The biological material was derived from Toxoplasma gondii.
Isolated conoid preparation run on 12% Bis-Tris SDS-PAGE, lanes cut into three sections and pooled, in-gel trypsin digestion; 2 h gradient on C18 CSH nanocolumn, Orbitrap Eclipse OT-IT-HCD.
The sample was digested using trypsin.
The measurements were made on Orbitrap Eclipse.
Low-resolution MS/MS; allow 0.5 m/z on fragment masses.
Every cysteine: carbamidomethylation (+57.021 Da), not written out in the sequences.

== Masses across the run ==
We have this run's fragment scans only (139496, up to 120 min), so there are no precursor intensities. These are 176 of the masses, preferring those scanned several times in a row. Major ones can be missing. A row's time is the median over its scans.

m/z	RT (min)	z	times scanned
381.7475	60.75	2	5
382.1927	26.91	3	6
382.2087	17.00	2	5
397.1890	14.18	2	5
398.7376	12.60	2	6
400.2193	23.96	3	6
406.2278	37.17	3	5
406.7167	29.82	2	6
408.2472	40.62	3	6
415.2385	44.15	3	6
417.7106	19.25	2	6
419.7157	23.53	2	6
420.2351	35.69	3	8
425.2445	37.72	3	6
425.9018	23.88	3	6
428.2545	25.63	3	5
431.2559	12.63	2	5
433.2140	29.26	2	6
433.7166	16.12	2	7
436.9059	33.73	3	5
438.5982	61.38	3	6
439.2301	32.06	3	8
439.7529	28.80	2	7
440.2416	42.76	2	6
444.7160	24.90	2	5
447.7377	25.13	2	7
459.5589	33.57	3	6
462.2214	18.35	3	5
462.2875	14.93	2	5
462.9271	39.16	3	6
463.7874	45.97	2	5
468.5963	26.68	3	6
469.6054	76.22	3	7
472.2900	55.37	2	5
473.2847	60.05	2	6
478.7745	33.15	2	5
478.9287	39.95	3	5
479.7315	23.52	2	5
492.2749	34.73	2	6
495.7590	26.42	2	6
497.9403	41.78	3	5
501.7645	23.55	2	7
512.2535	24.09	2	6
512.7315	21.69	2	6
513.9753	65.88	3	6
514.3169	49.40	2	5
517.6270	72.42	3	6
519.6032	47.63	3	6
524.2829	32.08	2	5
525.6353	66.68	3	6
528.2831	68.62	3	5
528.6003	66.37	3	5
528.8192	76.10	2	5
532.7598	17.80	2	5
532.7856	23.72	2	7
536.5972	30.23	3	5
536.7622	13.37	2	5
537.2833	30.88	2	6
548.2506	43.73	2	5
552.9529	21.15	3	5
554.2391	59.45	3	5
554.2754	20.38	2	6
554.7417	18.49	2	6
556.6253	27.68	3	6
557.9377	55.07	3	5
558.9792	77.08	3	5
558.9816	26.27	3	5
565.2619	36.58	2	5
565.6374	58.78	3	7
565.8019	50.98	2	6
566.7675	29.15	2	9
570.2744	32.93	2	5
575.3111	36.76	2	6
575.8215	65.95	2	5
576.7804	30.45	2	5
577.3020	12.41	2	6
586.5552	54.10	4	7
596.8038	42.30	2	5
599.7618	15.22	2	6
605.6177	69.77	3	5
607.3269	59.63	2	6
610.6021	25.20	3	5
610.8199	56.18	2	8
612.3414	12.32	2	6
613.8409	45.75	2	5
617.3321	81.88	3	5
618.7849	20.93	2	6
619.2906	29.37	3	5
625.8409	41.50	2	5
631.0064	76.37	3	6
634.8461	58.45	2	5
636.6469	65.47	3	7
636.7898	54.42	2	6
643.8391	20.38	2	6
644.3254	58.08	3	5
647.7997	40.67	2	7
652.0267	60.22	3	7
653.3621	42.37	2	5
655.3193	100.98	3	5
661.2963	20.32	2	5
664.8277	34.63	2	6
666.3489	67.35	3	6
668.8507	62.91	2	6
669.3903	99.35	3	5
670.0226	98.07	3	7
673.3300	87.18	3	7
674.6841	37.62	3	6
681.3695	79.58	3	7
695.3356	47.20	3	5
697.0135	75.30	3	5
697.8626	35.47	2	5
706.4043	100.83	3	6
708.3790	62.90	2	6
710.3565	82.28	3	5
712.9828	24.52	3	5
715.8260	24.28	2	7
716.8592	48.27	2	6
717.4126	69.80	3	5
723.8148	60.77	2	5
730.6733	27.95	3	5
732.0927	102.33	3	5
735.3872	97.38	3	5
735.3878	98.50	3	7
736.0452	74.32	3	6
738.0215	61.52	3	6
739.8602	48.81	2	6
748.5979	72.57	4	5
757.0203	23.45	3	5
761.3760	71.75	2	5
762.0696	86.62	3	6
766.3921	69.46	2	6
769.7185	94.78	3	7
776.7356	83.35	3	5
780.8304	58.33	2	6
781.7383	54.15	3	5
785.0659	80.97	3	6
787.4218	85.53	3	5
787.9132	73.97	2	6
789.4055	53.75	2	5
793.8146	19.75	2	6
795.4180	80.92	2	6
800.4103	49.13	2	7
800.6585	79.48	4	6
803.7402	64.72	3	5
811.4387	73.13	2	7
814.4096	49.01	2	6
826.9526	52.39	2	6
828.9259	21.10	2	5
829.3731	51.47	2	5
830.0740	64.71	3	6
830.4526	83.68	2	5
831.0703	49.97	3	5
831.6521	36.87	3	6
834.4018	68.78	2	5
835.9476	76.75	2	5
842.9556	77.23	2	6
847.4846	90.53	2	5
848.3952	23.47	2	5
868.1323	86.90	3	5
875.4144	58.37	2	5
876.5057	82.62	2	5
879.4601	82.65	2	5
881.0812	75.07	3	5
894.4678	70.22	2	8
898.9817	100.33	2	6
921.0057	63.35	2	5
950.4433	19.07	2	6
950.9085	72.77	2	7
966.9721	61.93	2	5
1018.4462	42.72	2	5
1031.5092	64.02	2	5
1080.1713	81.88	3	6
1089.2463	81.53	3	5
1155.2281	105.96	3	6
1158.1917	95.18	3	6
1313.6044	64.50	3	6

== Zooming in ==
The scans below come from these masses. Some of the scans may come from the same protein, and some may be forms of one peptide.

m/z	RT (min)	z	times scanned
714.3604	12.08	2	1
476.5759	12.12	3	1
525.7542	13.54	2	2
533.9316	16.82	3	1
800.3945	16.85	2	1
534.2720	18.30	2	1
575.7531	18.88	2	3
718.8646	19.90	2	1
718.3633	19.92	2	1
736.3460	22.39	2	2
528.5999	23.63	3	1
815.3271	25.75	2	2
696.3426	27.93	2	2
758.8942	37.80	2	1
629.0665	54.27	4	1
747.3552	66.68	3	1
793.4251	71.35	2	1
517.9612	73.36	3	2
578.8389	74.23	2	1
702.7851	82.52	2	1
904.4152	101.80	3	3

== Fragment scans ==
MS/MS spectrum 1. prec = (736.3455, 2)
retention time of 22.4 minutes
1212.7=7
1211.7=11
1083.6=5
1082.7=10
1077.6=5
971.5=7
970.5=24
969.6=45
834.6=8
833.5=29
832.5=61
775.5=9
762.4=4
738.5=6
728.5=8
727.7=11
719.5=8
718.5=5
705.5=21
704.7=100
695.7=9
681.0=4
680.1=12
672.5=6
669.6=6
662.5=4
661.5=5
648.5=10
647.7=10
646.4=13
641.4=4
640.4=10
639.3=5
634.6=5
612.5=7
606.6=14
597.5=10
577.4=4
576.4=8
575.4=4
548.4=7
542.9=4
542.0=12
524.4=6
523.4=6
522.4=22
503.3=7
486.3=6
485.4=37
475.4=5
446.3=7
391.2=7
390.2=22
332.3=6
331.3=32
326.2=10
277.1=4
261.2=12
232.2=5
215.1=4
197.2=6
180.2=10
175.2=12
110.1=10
Call: LM(+15.99)ELHGEAEDVGR
Posterior probability: 99%
Also possible: nothing close
Identified fragments:
110.1 imm. H
175.2 y_1
215.1 y_2-NH3
232.2 y_2
261.2 b_2
331.3 y_3
390.2 b_3
391.2 b_3 13C
446.3 y_4
475.4 a_4
485.4 y_9++
503.3 b_4
542.0 y_10++
575.4 y_5
597.5 y_11-H2O++
606.6 y_11++
612.5 a_5
640.4 b_5
641.4 b_5 13C
646.4 y_6
680.1 y_12++
727.7 p-H2O++
775.5 y_7
832.5 y_8
833.5 y_8 13C
969.6 y_9
970.5 y_9 13C
1082.7 y_10
1083.6 y_10 13C
1211.7 y_11

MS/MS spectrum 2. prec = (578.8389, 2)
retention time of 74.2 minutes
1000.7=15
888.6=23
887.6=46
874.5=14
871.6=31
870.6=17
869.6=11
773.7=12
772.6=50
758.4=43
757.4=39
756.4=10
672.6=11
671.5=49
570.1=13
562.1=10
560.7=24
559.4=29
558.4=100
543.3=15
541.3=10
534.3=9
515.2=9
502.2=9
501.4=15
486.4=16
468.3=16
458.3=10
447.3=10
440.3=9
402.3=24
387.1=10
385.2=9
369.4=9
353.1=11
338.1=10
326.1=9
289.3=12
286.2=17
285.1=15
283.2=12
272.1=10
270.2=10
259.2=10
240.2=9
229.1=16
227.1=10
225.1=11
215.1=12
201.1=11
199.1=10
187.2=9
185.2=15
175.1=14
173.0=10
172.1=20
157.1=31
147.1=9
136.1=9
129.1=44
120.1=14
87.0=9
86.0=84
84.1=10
Call: GVLDTIGVLNR
Posterior probability: 99%
Also possible: nothing close
Identified fragments:
86.0 imm. L/I
129.1 a_2
157.1 b_2
175.1 y_1
270.2 b_3
289.3 y_2
385.2 b_4
402.3 y_3
458.3 a_5
468.3 b_5-H2O
486.4 b_5
501.4 y_4
558.4 y_5
559.4 y_5 13C
570.1 p-H2O++
671.5 y_6
672.6 y_6 13C
772.6 y_7
773.7 y_7 13C
887.6 y_8
888.6 y_8 13C
1000.7 y_9

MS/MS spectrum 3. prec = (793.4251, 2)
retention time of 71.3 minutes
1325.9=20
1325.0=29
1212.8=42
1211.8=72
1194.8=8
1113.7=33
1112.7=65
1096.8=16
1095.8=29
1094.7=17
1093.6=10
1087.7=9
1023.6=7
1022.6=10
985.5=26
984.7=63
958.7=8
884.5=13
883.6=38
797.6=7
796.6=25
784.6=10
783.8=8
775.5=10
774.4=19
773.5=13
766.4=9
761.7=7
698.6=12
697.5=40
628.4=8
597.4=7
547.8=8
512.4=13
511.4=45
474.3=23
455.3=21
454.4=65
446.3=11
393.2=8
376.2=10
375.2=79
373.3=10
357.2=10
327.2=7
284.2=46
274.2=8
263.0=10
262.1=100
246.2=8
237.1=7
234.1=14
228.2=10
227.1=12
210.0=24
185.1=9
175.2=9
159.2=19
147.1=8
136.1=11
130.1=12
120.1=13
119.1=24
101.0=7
Call: TCIVQTSVWGPPIK
Posterior probability: 99%
Also possible: nothing close
Identified fragments:
130.1 y_1-NH3
147.1 y_1
159.2 imm. W
234.1 a_2
262.1 b_2
357.2 b_3-H2O
375.2 b_3
376.2 b_3 13C
446.3 a_4
454.4 y_4
455.3 y_4 13C
474.3 b_4
511.4 y_5
512.4 y_5 13C
547.8 y_10-H2O++
597.4 y_11-H2O++
697.5 y_6
698.6 y_6 13C
773.5 b_7-NH3
784.6 p-H2O++
796.6 y_7
797.6 y_7 13C
883.6 y_8
884.5 y_8 13C
984.7 y_9
985.5 y_9 13C
1094.7 y_10-H2O
1095.8 y_10-NH3
1096.8 y_10-NH3 13C
1112.7 y_10
1113.7 y_10 13C
1194.8 y_11-NH3
1211.8 y_11
1212.8 y_11 13C
1325.0 y_12
1325.9 y_12 13C

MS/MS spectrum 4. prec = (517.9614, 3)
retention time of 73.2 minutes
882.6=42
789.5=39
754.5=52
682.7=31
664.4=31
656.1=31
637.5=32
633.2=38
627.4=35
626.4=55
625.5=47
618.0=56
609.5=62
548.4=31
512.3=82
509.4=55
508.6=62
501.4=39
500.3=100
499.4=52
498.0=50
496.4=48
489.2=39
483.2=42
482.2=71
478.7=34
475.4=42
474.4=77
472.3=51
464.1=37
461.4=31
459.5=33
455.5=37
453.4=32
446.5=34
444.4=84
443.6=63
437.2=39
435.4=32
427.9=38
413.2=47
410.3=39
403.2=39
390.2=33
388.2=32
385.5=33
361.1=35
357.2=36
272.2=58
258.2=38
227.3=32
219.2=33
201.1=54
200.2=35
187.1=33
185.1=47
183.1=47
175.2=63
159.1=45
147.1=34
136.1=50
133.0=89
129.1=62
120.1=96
Call: no reliable match

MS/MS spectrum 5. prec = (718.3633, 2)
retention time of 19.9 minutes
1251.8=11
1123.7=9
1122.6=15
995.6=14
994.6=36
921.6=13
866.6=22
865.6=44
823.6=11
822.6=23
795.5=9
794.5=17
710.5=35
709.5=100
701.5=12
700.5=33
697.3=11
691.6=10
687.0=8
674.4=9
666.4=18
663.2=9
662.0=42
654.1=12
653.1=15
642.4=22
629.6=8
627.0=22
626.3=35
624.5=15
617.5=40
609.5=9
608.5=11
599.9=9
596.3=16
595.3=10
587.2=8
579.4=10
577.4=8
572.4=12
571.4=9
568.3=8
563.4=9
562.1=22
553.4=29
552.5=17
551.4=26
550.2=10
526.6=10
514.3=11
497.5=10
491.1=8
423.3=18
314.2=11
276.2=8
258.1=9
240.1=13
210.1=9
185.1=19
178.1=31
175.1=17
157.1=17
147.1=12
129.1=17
Call: LAEQEAQDKFTR
Posterior probability: 99%
Also possible: nothing close
Identified fragments:
157.1 a_2 or y_1-H2O
175.1 y_1
185.1 b_2
258.1 y_2-H2O
276.2 y_2
314.2 b_3
423.3 y_3
551.4 y_4
562.1 y_9++
571.4 b_5
617.5 y_10-H2O++
624.5 b_6-H2O
626.3 y_10++
642.4 b_6
662.0 y_11++
666.4 y_5
709.5 p-H2O++
794.5 y_6
795.5 y_6 13C
865.6 y_7
866.6 y_7 13C
994.6 y_8
1122.6 y_9
1123.7 y_9 13C
1251.8 y_10

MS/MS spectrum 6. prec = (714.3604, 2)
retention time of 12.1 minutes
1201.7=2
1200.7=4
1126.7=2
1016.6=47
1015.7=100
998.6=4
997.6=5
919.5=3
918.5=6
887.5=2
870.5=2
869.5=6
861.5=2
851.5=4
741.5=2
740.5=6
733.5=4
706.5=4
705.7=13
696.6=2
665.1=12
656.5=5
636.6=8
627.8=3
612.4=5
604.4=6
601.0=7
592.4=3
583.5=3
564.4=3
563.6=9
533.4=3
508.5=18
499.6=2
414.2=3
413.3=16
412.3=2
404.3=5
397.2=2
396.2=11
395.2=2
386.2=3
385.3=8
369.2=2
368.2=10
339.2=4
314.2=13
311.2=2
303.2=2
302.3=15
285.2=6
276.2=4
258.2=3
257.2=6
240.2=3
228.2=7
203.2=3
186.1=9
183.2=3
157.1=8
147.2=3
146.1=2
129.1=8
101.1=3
Call: VGAGQPGQEAEKEK
Posterior probability: 99%
Also possible: nothing close
Identified fragments:
129.1 a_2 or y_1-H2O
147.2 y_1
157.1 b_2
228.2 b_3
257.2 a_4
276.2 y_2
285.2 b_4
385.3 a_5
395.2 b_5-H2O
396.2 b_5-NH3
397.2 b_5-NH3 13C
404.3 y_3
413.3 b_5
414.2 b_5 13C
508.5 y_9++
533.4 y_4
563.6 y_10-H2O++
601.0 y_11++
604.4 y_5
636.6 y_12++
665.1 y_13++
705.7 p-H2O++
733.5 y_6
861.5 y_7
918.5 y_8
919.5 y_8 13C
997.6 y_9-H2O
1015.7 y_9
1016.6 y_9 13C
1126.7 y_10-NH3
1200.7 y_11
1201.7 y_11 13C

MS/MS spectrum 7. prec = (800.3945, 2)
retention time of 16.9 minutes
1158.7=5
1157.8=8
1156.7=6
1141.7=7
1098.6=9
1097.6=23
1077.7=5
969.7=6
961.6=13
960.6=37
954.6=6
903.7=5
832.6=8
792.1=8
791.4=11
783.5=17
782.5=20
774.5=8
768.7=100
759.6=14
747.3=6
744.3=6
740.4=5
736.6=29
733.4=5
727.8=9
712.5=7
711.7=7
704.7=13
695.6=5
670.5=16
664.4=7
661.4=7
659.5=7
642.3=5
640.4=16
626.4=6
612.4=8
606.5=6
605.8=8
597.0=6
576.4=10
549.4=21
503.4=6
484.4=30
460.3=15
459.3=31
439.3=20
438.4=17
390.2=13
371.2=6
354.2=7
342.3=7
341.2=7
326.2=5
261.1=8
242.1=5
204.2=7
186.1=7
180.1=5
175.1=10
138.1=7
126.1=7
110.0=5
Against scan 1, the neutral mass is about 128.10 Da heavier. Shared peaks include that scan's b_2, b_3, b_4 and b_5. Shifted by that mass: scan 1's y_3 to 459.3 (y_4 here), y_6 to 774.5 (y_7 here), y_7 to 903.7 (y_8 here), y_8 to 960.6 (y_9 here), y_9 to 1097.6 (y_10 here).
Call: LM(+15.99)ELHGEAEDVGRK
Posterior probability: 99%
Also possible: nothing close
Identified fragments:
110.0 imm. H
261.1 b_2
342.3 y_3-H2O
390.2 b_3
459.3 y_4
503.4 b_4
549.4 y_10++
612.4 a_5
640.4 b_5
670.5 y_12++
774.5 y_7
791.4 p-H2O++
903.7 y_8
960.6 y_9
961.6 y_9 13C
1097.6 y_10
1098.6 y_10 13C
1141.7 b_10

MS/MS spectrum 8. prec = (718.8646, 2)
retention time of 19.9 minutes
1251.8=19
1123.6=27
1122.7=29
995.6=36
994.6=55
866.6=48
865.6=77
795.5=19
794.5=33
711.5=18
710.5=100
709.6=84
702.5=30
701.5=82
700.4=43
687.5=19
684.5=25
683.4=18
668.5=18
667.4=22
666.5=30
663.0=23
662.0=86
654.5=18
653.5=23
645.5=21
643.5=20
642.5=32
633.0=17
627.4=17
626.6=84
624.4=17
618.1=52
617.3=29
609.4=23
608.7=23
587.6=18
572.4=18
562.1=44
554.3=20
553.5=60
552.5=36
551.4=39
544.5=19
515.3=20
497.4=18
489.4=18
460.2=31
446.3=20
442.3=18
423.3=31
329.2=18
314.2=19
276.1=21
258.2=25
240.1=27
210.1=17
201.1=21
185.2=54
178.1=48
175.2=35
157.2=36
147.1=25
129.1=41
Call: LAEQEAQDKFTR selected as M+1
Posterior probability: 99%
Also possible: nothing close
Identified fragments:
157.2 a_2
175.2 y_1
185.2 b_2
258.2 y_2-H2O
276.1 y_2
314.2 b_3
423.3 y_3
442.3 b_4
551.4 y_4
562.1 y_9++
624.4 b_6-H2O
626.6 y_10++
642.5 b_6
662.0 y_11++
666.5 y_5
709.6 p-H2O++
794.5 y_6
795.5 y_6 13C
865.6 y_7
866.6 y_7 13C
994.6 y_8
995.6 y_8 13C
1122.7 y_9
1251.8 y_10

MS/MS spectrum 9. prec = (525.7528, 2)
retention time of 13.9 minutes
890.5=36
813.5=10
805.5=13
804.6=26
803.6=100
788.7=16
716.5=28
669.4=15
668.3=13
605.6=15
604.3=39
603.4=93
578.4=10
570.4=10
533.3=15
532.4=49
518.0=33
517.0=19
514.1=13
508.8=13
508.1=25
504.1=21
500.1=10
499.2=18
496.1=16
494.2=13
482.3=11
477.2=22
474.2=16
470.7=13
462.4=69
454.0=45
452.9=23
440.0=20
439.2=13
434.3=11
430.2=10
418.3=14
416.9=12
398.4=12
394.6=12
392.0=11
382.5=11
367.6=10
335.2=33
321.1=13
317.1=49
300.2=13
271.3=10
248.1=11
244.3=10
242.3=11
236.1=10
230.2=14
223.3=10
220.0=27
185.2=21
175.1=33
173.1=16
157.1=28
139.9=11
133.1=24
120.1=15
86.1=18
Call: CSSLANTAAR
Posterior probability: 99%
Also possible: nothing close
Identified fragments:
86.1 imm. L/I
133.1 a_1
175.1 y_1
220.0 a_2
230.2 b_2-H2O
248.1 b_2
300.2 y_3-NH3
317.1 b_3-H2O or y_3
335.2 b_3
418.3 y_4
430.2 b_4-H2O
517.0 p-H2O++
532.4 y_5
533.3 y_5 13C
603.4 y_6
604.3 y_6 13C
716.5 y_7
803.6 y_8
804.6 y_8 13C
890.5 y_9

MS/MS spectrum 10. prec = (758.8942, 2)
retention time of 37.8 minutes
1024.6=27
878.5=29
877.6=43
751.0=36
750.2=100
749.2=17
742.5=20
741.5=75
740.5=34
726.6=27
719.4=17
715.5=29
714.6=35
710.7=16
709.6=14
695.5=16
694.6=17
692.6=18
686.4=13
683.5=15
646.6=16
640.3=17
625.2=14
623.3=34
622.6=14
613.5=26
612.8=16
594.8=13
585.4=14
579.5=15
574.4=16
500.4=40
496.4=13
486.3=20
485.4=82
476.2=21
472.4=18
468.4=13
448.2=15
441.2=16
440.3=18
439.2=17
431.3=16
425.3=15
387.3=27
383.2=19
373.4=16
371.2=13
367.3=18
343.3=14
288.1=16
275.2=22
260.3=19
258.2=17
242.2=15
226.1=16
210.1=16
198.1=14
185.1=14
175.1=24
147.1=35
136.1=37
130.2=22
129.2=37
Call: QSYNFYTKPQIK
Posterior probability: 99%
Also possible: nothing close
Identified fragments:
129.2 y_1-H2O
136.1 imm. Y
147.1 y_1
198.1 b_2-H2O
242.2 y_2-H2O
260.3 y_2
468.4 y_4-NH3
476.2 b_4-NH3
485.4 y_4
486.3 y_4 13C
613.5 y_5
623.3 b_5-NH3
640.3 b_5
714.6 y_6
750.2 p-H2O++
877.6 y_7
878.5 y_7 13C
1024.6 y_8

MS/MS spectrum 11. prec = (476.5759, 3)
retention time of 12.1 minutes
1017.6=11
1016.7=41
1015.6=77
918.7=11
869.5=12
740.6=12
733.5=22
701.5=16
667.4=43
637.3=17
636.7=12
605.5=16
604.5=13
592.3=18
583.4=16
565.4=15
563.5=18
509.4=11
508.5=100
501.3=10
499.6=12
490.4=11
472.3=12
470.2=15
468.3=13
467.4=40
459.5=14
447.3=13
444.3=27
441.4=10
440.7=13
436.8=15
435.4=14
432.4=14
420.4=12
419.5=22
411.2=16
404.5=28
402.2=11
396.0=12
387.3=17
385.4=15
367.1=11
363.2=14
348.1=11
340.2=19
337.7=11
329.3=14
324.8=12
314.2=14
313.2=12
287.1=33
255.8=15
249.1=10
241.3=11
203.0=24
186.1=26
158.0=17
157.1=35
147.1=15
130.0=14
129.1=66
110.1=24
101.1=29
Same neutral mass as scan 6, at another charge and at about the same time. Recurring here: scan 6's y_1, y_3, y_5, y_6, y_8, y_9, y_9++ and y_12++.
Call: VGAGQPGQEAEKEK
Posterior probability: 99%
Also possible: nothing close
Identified fragments:
129.1 a_2 or y_1-H2O
147.1 y_1
157.1 b_2
387.3 y_3-NH3
404.5 y_3
508.5 y_9++
604.5 y_5
636.7 y_12++
733.5 y_6
918.7 y_8
1015.6 y_9
1016.7 y_9 13C

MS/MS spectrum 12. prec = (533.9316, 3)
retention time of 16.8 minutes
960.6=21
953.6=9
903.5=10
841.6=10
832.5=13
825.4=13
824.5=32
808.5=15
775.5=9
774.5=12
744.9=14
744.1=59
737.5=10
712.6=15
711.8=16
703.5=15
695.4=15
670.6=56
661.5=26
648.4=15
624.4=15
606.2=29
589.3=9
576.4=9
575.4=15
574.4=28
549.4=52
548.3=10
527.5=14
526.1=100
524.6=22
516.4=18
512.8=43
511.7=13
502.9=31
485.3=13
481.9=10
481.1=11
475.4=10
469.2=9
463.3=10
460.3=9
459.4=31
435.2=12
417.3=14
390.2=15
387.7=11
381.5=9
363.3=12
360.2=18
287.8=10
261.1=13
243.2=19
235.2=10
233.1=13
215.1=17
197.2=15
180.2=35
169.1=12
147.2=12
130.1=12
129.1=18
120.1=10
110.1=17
Same neutral mass as scan 7, in a different charge state and at about the same time. Recurring here: scan 7's b_2, b_3, y_4, y_7, y_8, y_9, y_10++ and y_12++.
Call: LM(+15.99)ELHGEAEDVGRK
Posterior probability: 99%
Also possible: nothing close
Identified fragments:
110.1 imm. H
129.1 y_1-H2O
147.2 y_1
233.1 a_2
243.2 b_2-H2O
261.1 b_2
287.8 y_5++
360.2 y_3
387.7 y_7++
390.2 b_3
459.4 y_4
460.3 y_4 13C
481.1 y_9++
485.3 b_4-H2O or b_13+++
549.4 y_10++
574.4 y_5
606.2 y_11++
670.6 y_12++
703.5 y_6
744.1 y_13++
774.5 y_7
903.5 y_8
960.6 y_9

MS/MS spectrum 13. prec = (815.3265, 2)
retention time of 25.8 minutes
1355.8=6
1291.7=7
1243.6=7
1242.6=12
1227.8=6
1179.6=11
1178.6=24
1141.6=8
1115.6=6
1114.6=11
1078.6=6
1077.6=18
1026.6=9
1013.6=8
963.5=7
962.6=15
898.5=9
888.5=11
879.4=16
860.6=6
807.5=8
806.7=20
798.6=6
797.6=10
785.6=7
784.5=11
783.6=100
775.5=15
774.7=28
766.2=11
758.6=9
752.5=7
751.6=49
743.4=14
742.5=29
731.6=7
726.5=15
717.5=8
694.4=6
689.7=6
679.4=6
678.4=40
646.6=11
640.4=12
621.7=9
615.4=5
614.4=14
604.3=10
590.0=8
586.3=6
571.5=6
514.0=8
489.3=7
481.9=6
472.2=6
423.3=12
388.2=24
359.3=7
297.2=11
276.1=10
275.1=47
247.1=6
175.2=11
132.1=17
Call: NCLTDFHGM(+15.99)DM(+15.99)TR
Posterior probability: 99%
Also possible: nothing close
Identified fragments:
175.2 y_1
247.1 a_2
275.1 b_2
388.2 b_3
423.3 y_3
472.2 b_4-NH3
489.3 b_4
514.0 y_8++
571.5 y_9++
586.3 b_5-H2O
604.3 b_5
621.7 y_10++
678.4 y_11++
742.5 y_6
743.4 y_6 13C
751.6 b_6
752.5 b_6 13C
758.6 y_12++
806.7 p-H2O++
860.6 a_7
879.4 y_7
888.5 b_7
1026.6 y_8
1141.6 y_9
1242.6 y_10
1243.6 y_10 13C
1355.8 y_11

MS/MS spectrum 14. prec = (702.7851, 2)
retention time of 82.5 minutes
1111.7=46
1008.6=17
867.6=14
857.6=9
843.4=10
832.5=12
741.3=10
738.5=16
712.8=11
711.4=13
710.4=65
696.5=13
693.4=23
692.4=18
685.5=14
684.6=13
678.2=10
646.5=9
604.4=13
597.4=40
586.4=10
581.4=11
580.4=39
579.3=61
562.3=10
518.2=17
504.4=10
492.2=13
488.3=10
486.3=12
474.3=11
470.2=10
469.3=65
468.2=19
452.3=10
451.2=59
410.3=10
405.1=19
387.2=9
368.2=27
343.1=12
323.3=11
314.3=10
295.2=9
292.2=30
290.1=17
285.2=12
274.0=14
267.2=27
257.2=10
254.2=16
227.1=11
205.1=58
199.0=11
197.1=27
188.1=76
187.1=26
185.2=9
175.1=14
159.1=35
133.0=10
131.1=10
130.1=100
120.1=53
Call: not identified

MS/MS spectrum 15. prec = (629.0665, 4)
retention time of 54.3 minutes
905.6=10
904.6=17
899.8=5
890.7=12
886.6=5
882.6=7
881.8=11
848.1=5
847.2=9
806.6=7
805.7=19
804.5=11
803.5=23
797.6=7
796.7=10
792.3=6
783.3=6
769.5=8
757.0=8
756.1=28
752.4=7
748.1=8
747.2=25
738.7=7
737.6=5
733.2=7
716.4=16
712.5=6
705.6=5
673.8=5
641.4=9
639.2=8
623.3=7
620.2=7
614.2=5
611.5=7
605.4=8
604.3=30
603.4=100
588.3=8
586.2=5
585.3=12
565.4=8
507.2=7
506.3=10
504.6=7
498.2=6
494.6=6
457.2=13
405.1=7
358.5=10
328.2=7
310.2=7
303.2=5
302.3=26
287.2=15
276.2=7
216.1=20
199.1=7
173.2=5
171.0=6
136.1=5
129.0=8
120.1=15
Call: TNAADDKKPAYTFSVTSLPTEEK
Posterior probability: 99%
Also possible: nothing close
Identified fragments:
120.1 imm. F
136.1 imm. Y
199.1 b_2-NH3
216.1 b_2
276.2 y_2
287.2 b_3
302.3 y_5++
506.3 y_4
585.3 y_5-H2O
586.2 y_5-H2O 13C
588.3 b_6
603.4 y_5
604.3 y_5 13C
712.5 b_13++
716.4 y_6
756.1 b_14++
803.5 y_7
804.5 y_7 13C
805.7 b_15++
847.2 b_16-H2O++
886.6 y_8-H2O
890.7 y_16-H2O++ or b_17-H2O++
904.6 y_8
905.6 y_8 13C

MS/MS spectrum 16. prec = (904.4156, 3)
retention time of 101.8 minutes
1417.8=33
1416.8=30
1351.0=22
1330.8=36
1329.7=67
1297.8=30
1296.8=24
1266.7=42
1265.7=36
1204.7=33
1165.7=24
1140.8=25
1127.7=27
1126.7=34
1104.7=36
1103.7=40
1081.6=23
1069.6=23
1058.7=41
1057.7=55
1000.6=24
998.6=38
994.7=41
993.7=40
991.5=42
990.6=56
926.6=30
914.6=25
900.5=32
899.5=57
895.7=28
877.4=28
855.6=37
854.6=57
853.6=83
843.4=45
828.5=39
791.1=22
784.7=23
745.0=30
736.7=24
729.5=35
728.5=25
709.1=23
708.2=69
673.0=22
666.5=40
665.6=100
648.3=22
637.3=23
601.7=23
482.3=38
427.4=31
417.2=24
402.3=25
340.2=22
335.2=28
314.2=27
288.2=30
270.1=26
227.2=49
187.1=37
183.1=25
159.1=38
Call: SVTFACGDNETLSPELFDM(+15.99)VFSTK
Posterior probability: 99%
Also possible: nothing close
Identified fragments:
159.1 a_2
187.1 b_2
270.1 b_3-H2O
288.2 b_3
335.2 y_3
417.2 b_4-H2O
482.3 y_4
648.3 b_6-H2O or b_12++
665.6 y_11++
728.5 y_6
843.4 y_7
990.6 y_8
991.5 y_8 13C
1081.6 b_10
1103.7 y_19++ or y_9
1329.7 y_11
1330.8 y_11 13C
1416.8 y_12
1417.8 y_12 13C

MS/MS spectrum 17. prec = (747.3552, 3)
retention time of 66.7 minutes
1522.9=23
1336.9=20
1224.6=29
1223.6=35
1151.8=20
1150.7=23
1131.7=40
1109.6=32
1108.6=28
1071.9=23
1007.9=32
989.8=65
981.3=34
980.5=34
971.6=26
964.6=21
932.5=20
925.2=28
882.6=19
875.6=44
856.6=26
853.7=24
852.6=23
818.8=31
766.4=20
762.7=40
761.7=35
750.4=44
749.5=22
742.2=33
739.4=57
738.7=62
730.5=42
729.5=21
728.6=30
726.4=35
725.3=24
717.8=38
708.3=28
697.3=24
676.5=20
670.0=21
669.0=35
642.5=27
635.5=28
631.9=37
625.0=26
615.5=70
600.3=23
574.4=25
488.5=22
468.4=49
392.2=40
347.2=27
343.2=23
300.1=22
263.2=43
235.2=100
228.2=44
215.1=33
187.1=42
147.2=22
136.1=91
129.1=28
Call: VYEVNLADLN(+0.98)NDEDQGFRK
Posterior probability: 50%
Also possible: VYEVNLADLNN(+0.98)DEDQGFRK 45%
These differ only in where the modification sits.
Identified fragments (top candidate):
129.1 y_1-H2O
136.1 imm. Y
147.2 y_1
235.2 a_2
263.2 b_2
392.2 b_3
635.5 y_5
669.0 y_11++
726.4 y_12++
750.4 y_6
761.7 y_13++
818.8 y_14++
875.6 y_15++
925.2 y_16++
989.8 y_17++
1108.6 y_9
1223.6 y_10
1224.6 y_10 13C
1336.9 y_11
1522.9 y_13

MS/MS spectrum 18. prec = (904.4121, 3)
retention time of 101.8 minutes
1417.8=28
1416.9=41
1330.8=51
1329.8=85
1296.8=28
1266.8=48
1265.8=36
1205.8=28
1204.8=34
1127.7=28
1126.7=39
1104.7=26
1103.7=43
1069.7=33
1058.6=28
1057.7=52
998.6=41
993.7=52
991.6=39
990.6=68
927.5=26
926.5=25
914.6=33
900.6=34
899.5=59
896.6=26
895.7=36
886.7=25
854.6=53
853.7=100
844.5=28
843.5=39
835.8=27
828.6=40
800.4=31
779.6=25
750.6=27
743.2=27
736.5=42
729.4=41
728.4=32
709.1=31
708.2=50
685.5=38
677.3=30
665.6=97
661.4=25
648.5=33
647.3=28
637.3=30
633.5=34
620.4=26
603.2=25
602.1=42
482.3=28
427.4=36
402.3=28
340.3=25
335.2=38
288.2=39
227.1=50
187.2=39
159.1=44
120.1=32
Same precursor as scan 16 and at about the same time. Recurring here: that scan's y_3, y_4, y_6, y_7, y_8, y_11, y_11++ and y_12.
Call: SVTFACGDNETLSPELFDM(+15.99)VFSTK
Posterior probability: 90%
Also possible: nothing close
Identified fragments:
120.1 imm. F
187.2 b_2
288.2 b_3
335.2 y_3
482.3 y_4
648.5 b_12++
665.6 y_11++
728.4 y_6
843.5 y_7
844.5 y_7 13C
990.6 y_8
991.6 y_8 13C
1103.7 y_9
1104.7 y_9 13C
1329.8 y_11
1330.8 y_11 13C
1416.9 y_12
1417.8 y_12 13C

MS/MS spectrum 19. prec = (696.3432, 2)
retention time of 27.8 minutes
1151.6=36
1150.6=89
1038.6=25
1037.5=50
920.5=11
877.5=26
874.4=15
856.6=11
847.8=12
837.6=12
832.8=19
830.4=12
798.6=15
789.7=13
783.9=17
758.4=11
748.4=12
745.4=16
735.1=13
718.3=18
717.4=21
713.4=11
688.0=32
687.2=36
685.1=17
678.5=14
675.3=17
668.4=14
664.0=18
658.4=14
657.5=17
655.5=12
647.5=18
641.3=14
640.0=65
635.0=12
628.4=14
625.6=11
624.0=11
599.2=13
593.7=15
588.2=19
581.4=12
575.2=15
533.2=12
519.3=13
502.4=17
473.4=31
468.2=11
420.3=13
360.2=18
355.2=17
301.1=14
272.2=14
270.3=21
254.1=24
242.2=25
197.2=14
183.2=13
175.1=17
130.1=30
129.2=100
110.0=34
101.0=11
Call: IKLCCEDIQGR
Posterior probability: 99%
Also possible: nothing close
Identified fragments:
175.1 y_1
242.2 b_2
355.2 b_3
360.2 y_3
473.4 y_4
519.3 y_8++
640.0 y_10++
675.3 b_5
687.2 p-H2O++
717.4 y_6
877.5 y_7
1037.5 y_8
1038.6 y_8 13C
1150.6 y_9
1151.6 y_9 13C

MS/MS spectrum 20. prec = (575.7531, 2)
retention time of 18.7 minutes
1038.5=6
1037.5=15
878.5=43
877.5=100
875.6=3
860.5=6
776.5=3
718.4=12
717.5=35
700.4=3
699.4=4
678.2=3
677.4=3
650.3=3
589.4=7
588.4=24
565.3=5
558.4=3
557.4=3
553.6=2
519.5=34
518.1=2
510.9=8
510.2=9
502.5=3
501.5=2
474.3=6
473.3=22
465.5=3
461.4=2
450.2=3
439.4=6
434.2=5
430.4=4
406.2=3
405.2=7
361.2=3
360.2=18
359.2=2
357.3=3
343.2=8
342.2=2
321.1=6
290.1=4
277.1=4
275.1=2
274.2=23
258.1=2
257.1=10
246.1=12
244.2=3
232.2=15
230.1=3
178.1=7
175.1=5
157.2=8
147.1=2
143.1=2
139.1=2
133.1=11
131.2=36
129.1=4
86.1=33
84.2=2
Relative to scan 19, the neutral mass is about 241.18 Da lighter. The peaks in common include scan 19's y_1, y_3, y_4, y_6, y_7, y_8 and y_8++. Moved by the same mass: that scan's b_5 to 434.2 (b_3 here).
Call: LCCEDIQGR
Posterior probability: 99%
Also possible: nothing close
Identified fragments:
157.2 y_1-H2O
175.1 y_1
232.2 y_2
246.1 a_2
257.1 b_2-NH3
274.2 b_2
342.2 y_3-H2O
343.2 y_3-NH3
360.2 y_3
361.2 y_3 13C
434.2 b_3
439.4 y_7++
473.3 y_4
474.3 y_4 13C
510.2 y_8-H2O++
519.5 y_8++
588.4 y_5
589.4 y_5 13C
678.2 b_5
699.4 y_6-H2O
717.5 y_6
718.4 y_6 13C
860.5 y_7-NH3
877.5 y_7
878.5 y_7 13C
1037.5 y_8
1038.5 y_8 13C

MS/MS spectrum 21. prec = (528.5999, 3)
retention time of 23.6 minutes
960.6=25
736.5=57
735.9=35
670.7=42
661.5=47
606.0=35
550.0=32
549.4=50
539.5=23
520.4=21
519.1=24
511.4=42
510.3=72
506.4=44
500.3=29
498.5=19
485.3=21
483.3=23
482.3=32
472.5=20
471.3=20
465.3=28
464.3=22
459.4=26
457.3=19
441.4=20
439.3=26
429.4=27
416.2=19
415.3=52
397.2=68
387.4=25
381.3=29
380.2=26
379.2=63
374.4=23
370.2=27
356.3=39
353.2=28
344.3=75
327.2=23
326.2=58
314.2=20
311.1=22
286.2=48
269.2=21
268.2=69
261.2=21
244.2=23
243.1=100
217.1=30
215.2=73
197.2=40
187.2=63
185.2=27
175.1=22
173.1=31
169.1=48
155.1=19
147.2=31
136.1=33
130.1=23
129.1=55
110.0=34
Compared with scan 12, this peptide measures about 16.00 Da lighter. The peaks in common include that scan's y_1, y_4, y_9, y_10++, y_11++ and y_12++. Shifted by that mass, divided by the ion's charge: that scan's b_3 to 374.4, y_13++ to 735.9.
Call: LMELHGEAEDVGRK
Posterior probability: 99%
Also possible: nothing close
Identified fragments:
110.0 imm. H
129.1 y_1-H2O
147.2 y_1
217.1 a_2
374.4 b_3
459.4 y_4
549.4 y_10++
606.0 y_11++
670.7 y_12++
735.9 y_13++
960.6 y_9

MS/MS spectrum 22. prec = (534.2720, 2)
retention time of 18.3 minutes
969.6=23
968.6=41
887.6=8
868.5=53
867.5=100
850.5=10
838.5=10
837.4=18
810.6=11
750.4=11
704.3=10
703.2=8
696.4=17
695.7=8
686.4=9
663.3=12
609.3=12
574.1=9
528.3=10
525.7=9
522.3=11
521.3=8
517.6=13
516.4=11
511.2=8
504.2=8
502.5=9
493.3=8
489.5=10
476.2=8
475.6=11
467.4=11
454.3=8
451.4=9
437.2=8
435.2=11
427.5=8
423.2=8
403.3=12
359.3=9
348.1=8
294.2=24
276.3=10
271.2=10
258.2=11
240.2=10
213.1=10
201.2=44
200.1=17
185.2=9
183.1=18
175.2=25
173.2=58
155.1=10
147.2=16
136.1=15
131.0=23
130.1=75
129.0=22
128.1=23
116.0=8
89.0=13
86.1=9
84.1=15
Call: VTGNSSVEFK
Posterior probability: 99%
Also possible: nothing close
Identified fragments:
130.1 y_1-NH3
147.2 y_1
173.2 a_2
183.1 b_2-H2O
201.2 b_2
240.2 b_3-H2O
258.2 b_3
294.2 y_2
423.2 y_3
504.2 y_4-H2O
522.3 y_4
528.3 b_6-H2O
609.3 y_5
696.4 y_6
810.6 y_7
850.5 y_8-NH3
867.5 y_8
868.5 y_8 13C
968.6 y_9
969.6 y_9 13C

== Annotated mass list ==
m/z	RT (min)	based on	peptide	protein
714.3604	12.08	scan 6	VGAGQPGQEAEKEK	SRS20A
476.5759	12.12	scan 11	VGAGQPGQEAEKEK	SRS20A
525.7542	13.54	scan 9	CSSLANTAAR	SRS20A
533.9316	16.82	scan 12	LM(+15.99)ELHGEAEDVGRK	RPS3A
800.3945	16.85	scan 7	LM(+15.99)ELHGEAEDVGRK	RPS3A
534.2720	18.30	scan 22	VTGNSSVEFK	SRS20A
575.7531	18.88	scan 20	LCCEDIQGR	RPS3A
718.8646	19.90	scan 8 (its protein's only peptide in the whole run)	LAEQEAQDKFTR selected as M+1	Uncharacterized protein (S8GML4) (rests on one peptide)
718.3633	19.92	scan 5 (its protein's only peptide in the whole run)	LAEQEAQDKFTR	Uncharacterized protein (S8GML4) (rests on one peptide)
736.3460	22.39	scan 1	LM(+15.99)ELHGEAEDVGR	RPS3A
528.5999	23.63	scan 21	LMELHGEAEDVGRK	RPS3A
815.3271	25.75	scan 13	NCLTDFHGM(+15.99)DM(+15.99)TR	RPS3A
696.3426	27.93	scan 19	IKLCCEDIQGR	RPS3A
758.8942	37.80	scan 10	QSYNFYTKPQIK	rps12
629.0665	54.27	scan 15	TNAADDKKPAYTFSVTSLPTEEK	SRS20A
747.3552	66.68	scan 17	VYEVNLADLN(+0.98)NDEDQGFRK (site uncertain)	RPS3A
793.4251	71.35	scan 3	TCIVQTSVWGPPIK	SRS20A
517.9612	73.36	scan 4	not assigned	-
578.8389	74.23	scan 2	GVLDTIGVLNR	rps12
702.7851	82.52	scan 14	not assigned	-
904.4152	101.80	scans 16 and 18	SVTFACGDNETLSPELFDM(+15.99)VFSTK	SRS20A

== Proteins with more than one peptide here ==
- Scans 1, 7, 12, 13, 17, 19, 20 and 21: 6 peptides of Small ribosomal subunit protein eS1 (RPS3A, A0A125YZM9). These scans cover residues 65-107 and 228-241 of its 259 residues.
- Scans 2 and 10: 2 peptides of Small ribosomal subunit protein uS12c (rps12, Q9TMN0). These scans cover residues 18-29 and 98-108 of its 121 residues.
- Scans 3, 6, 9, 11, 15, 16, 18 and 22: 6 peptides of SAG-related sequence SRS20A (SRS20A, S8FBM7). These scans cover residues 53-62, 126-163, 189-212 and 235-257 of its 328 residues.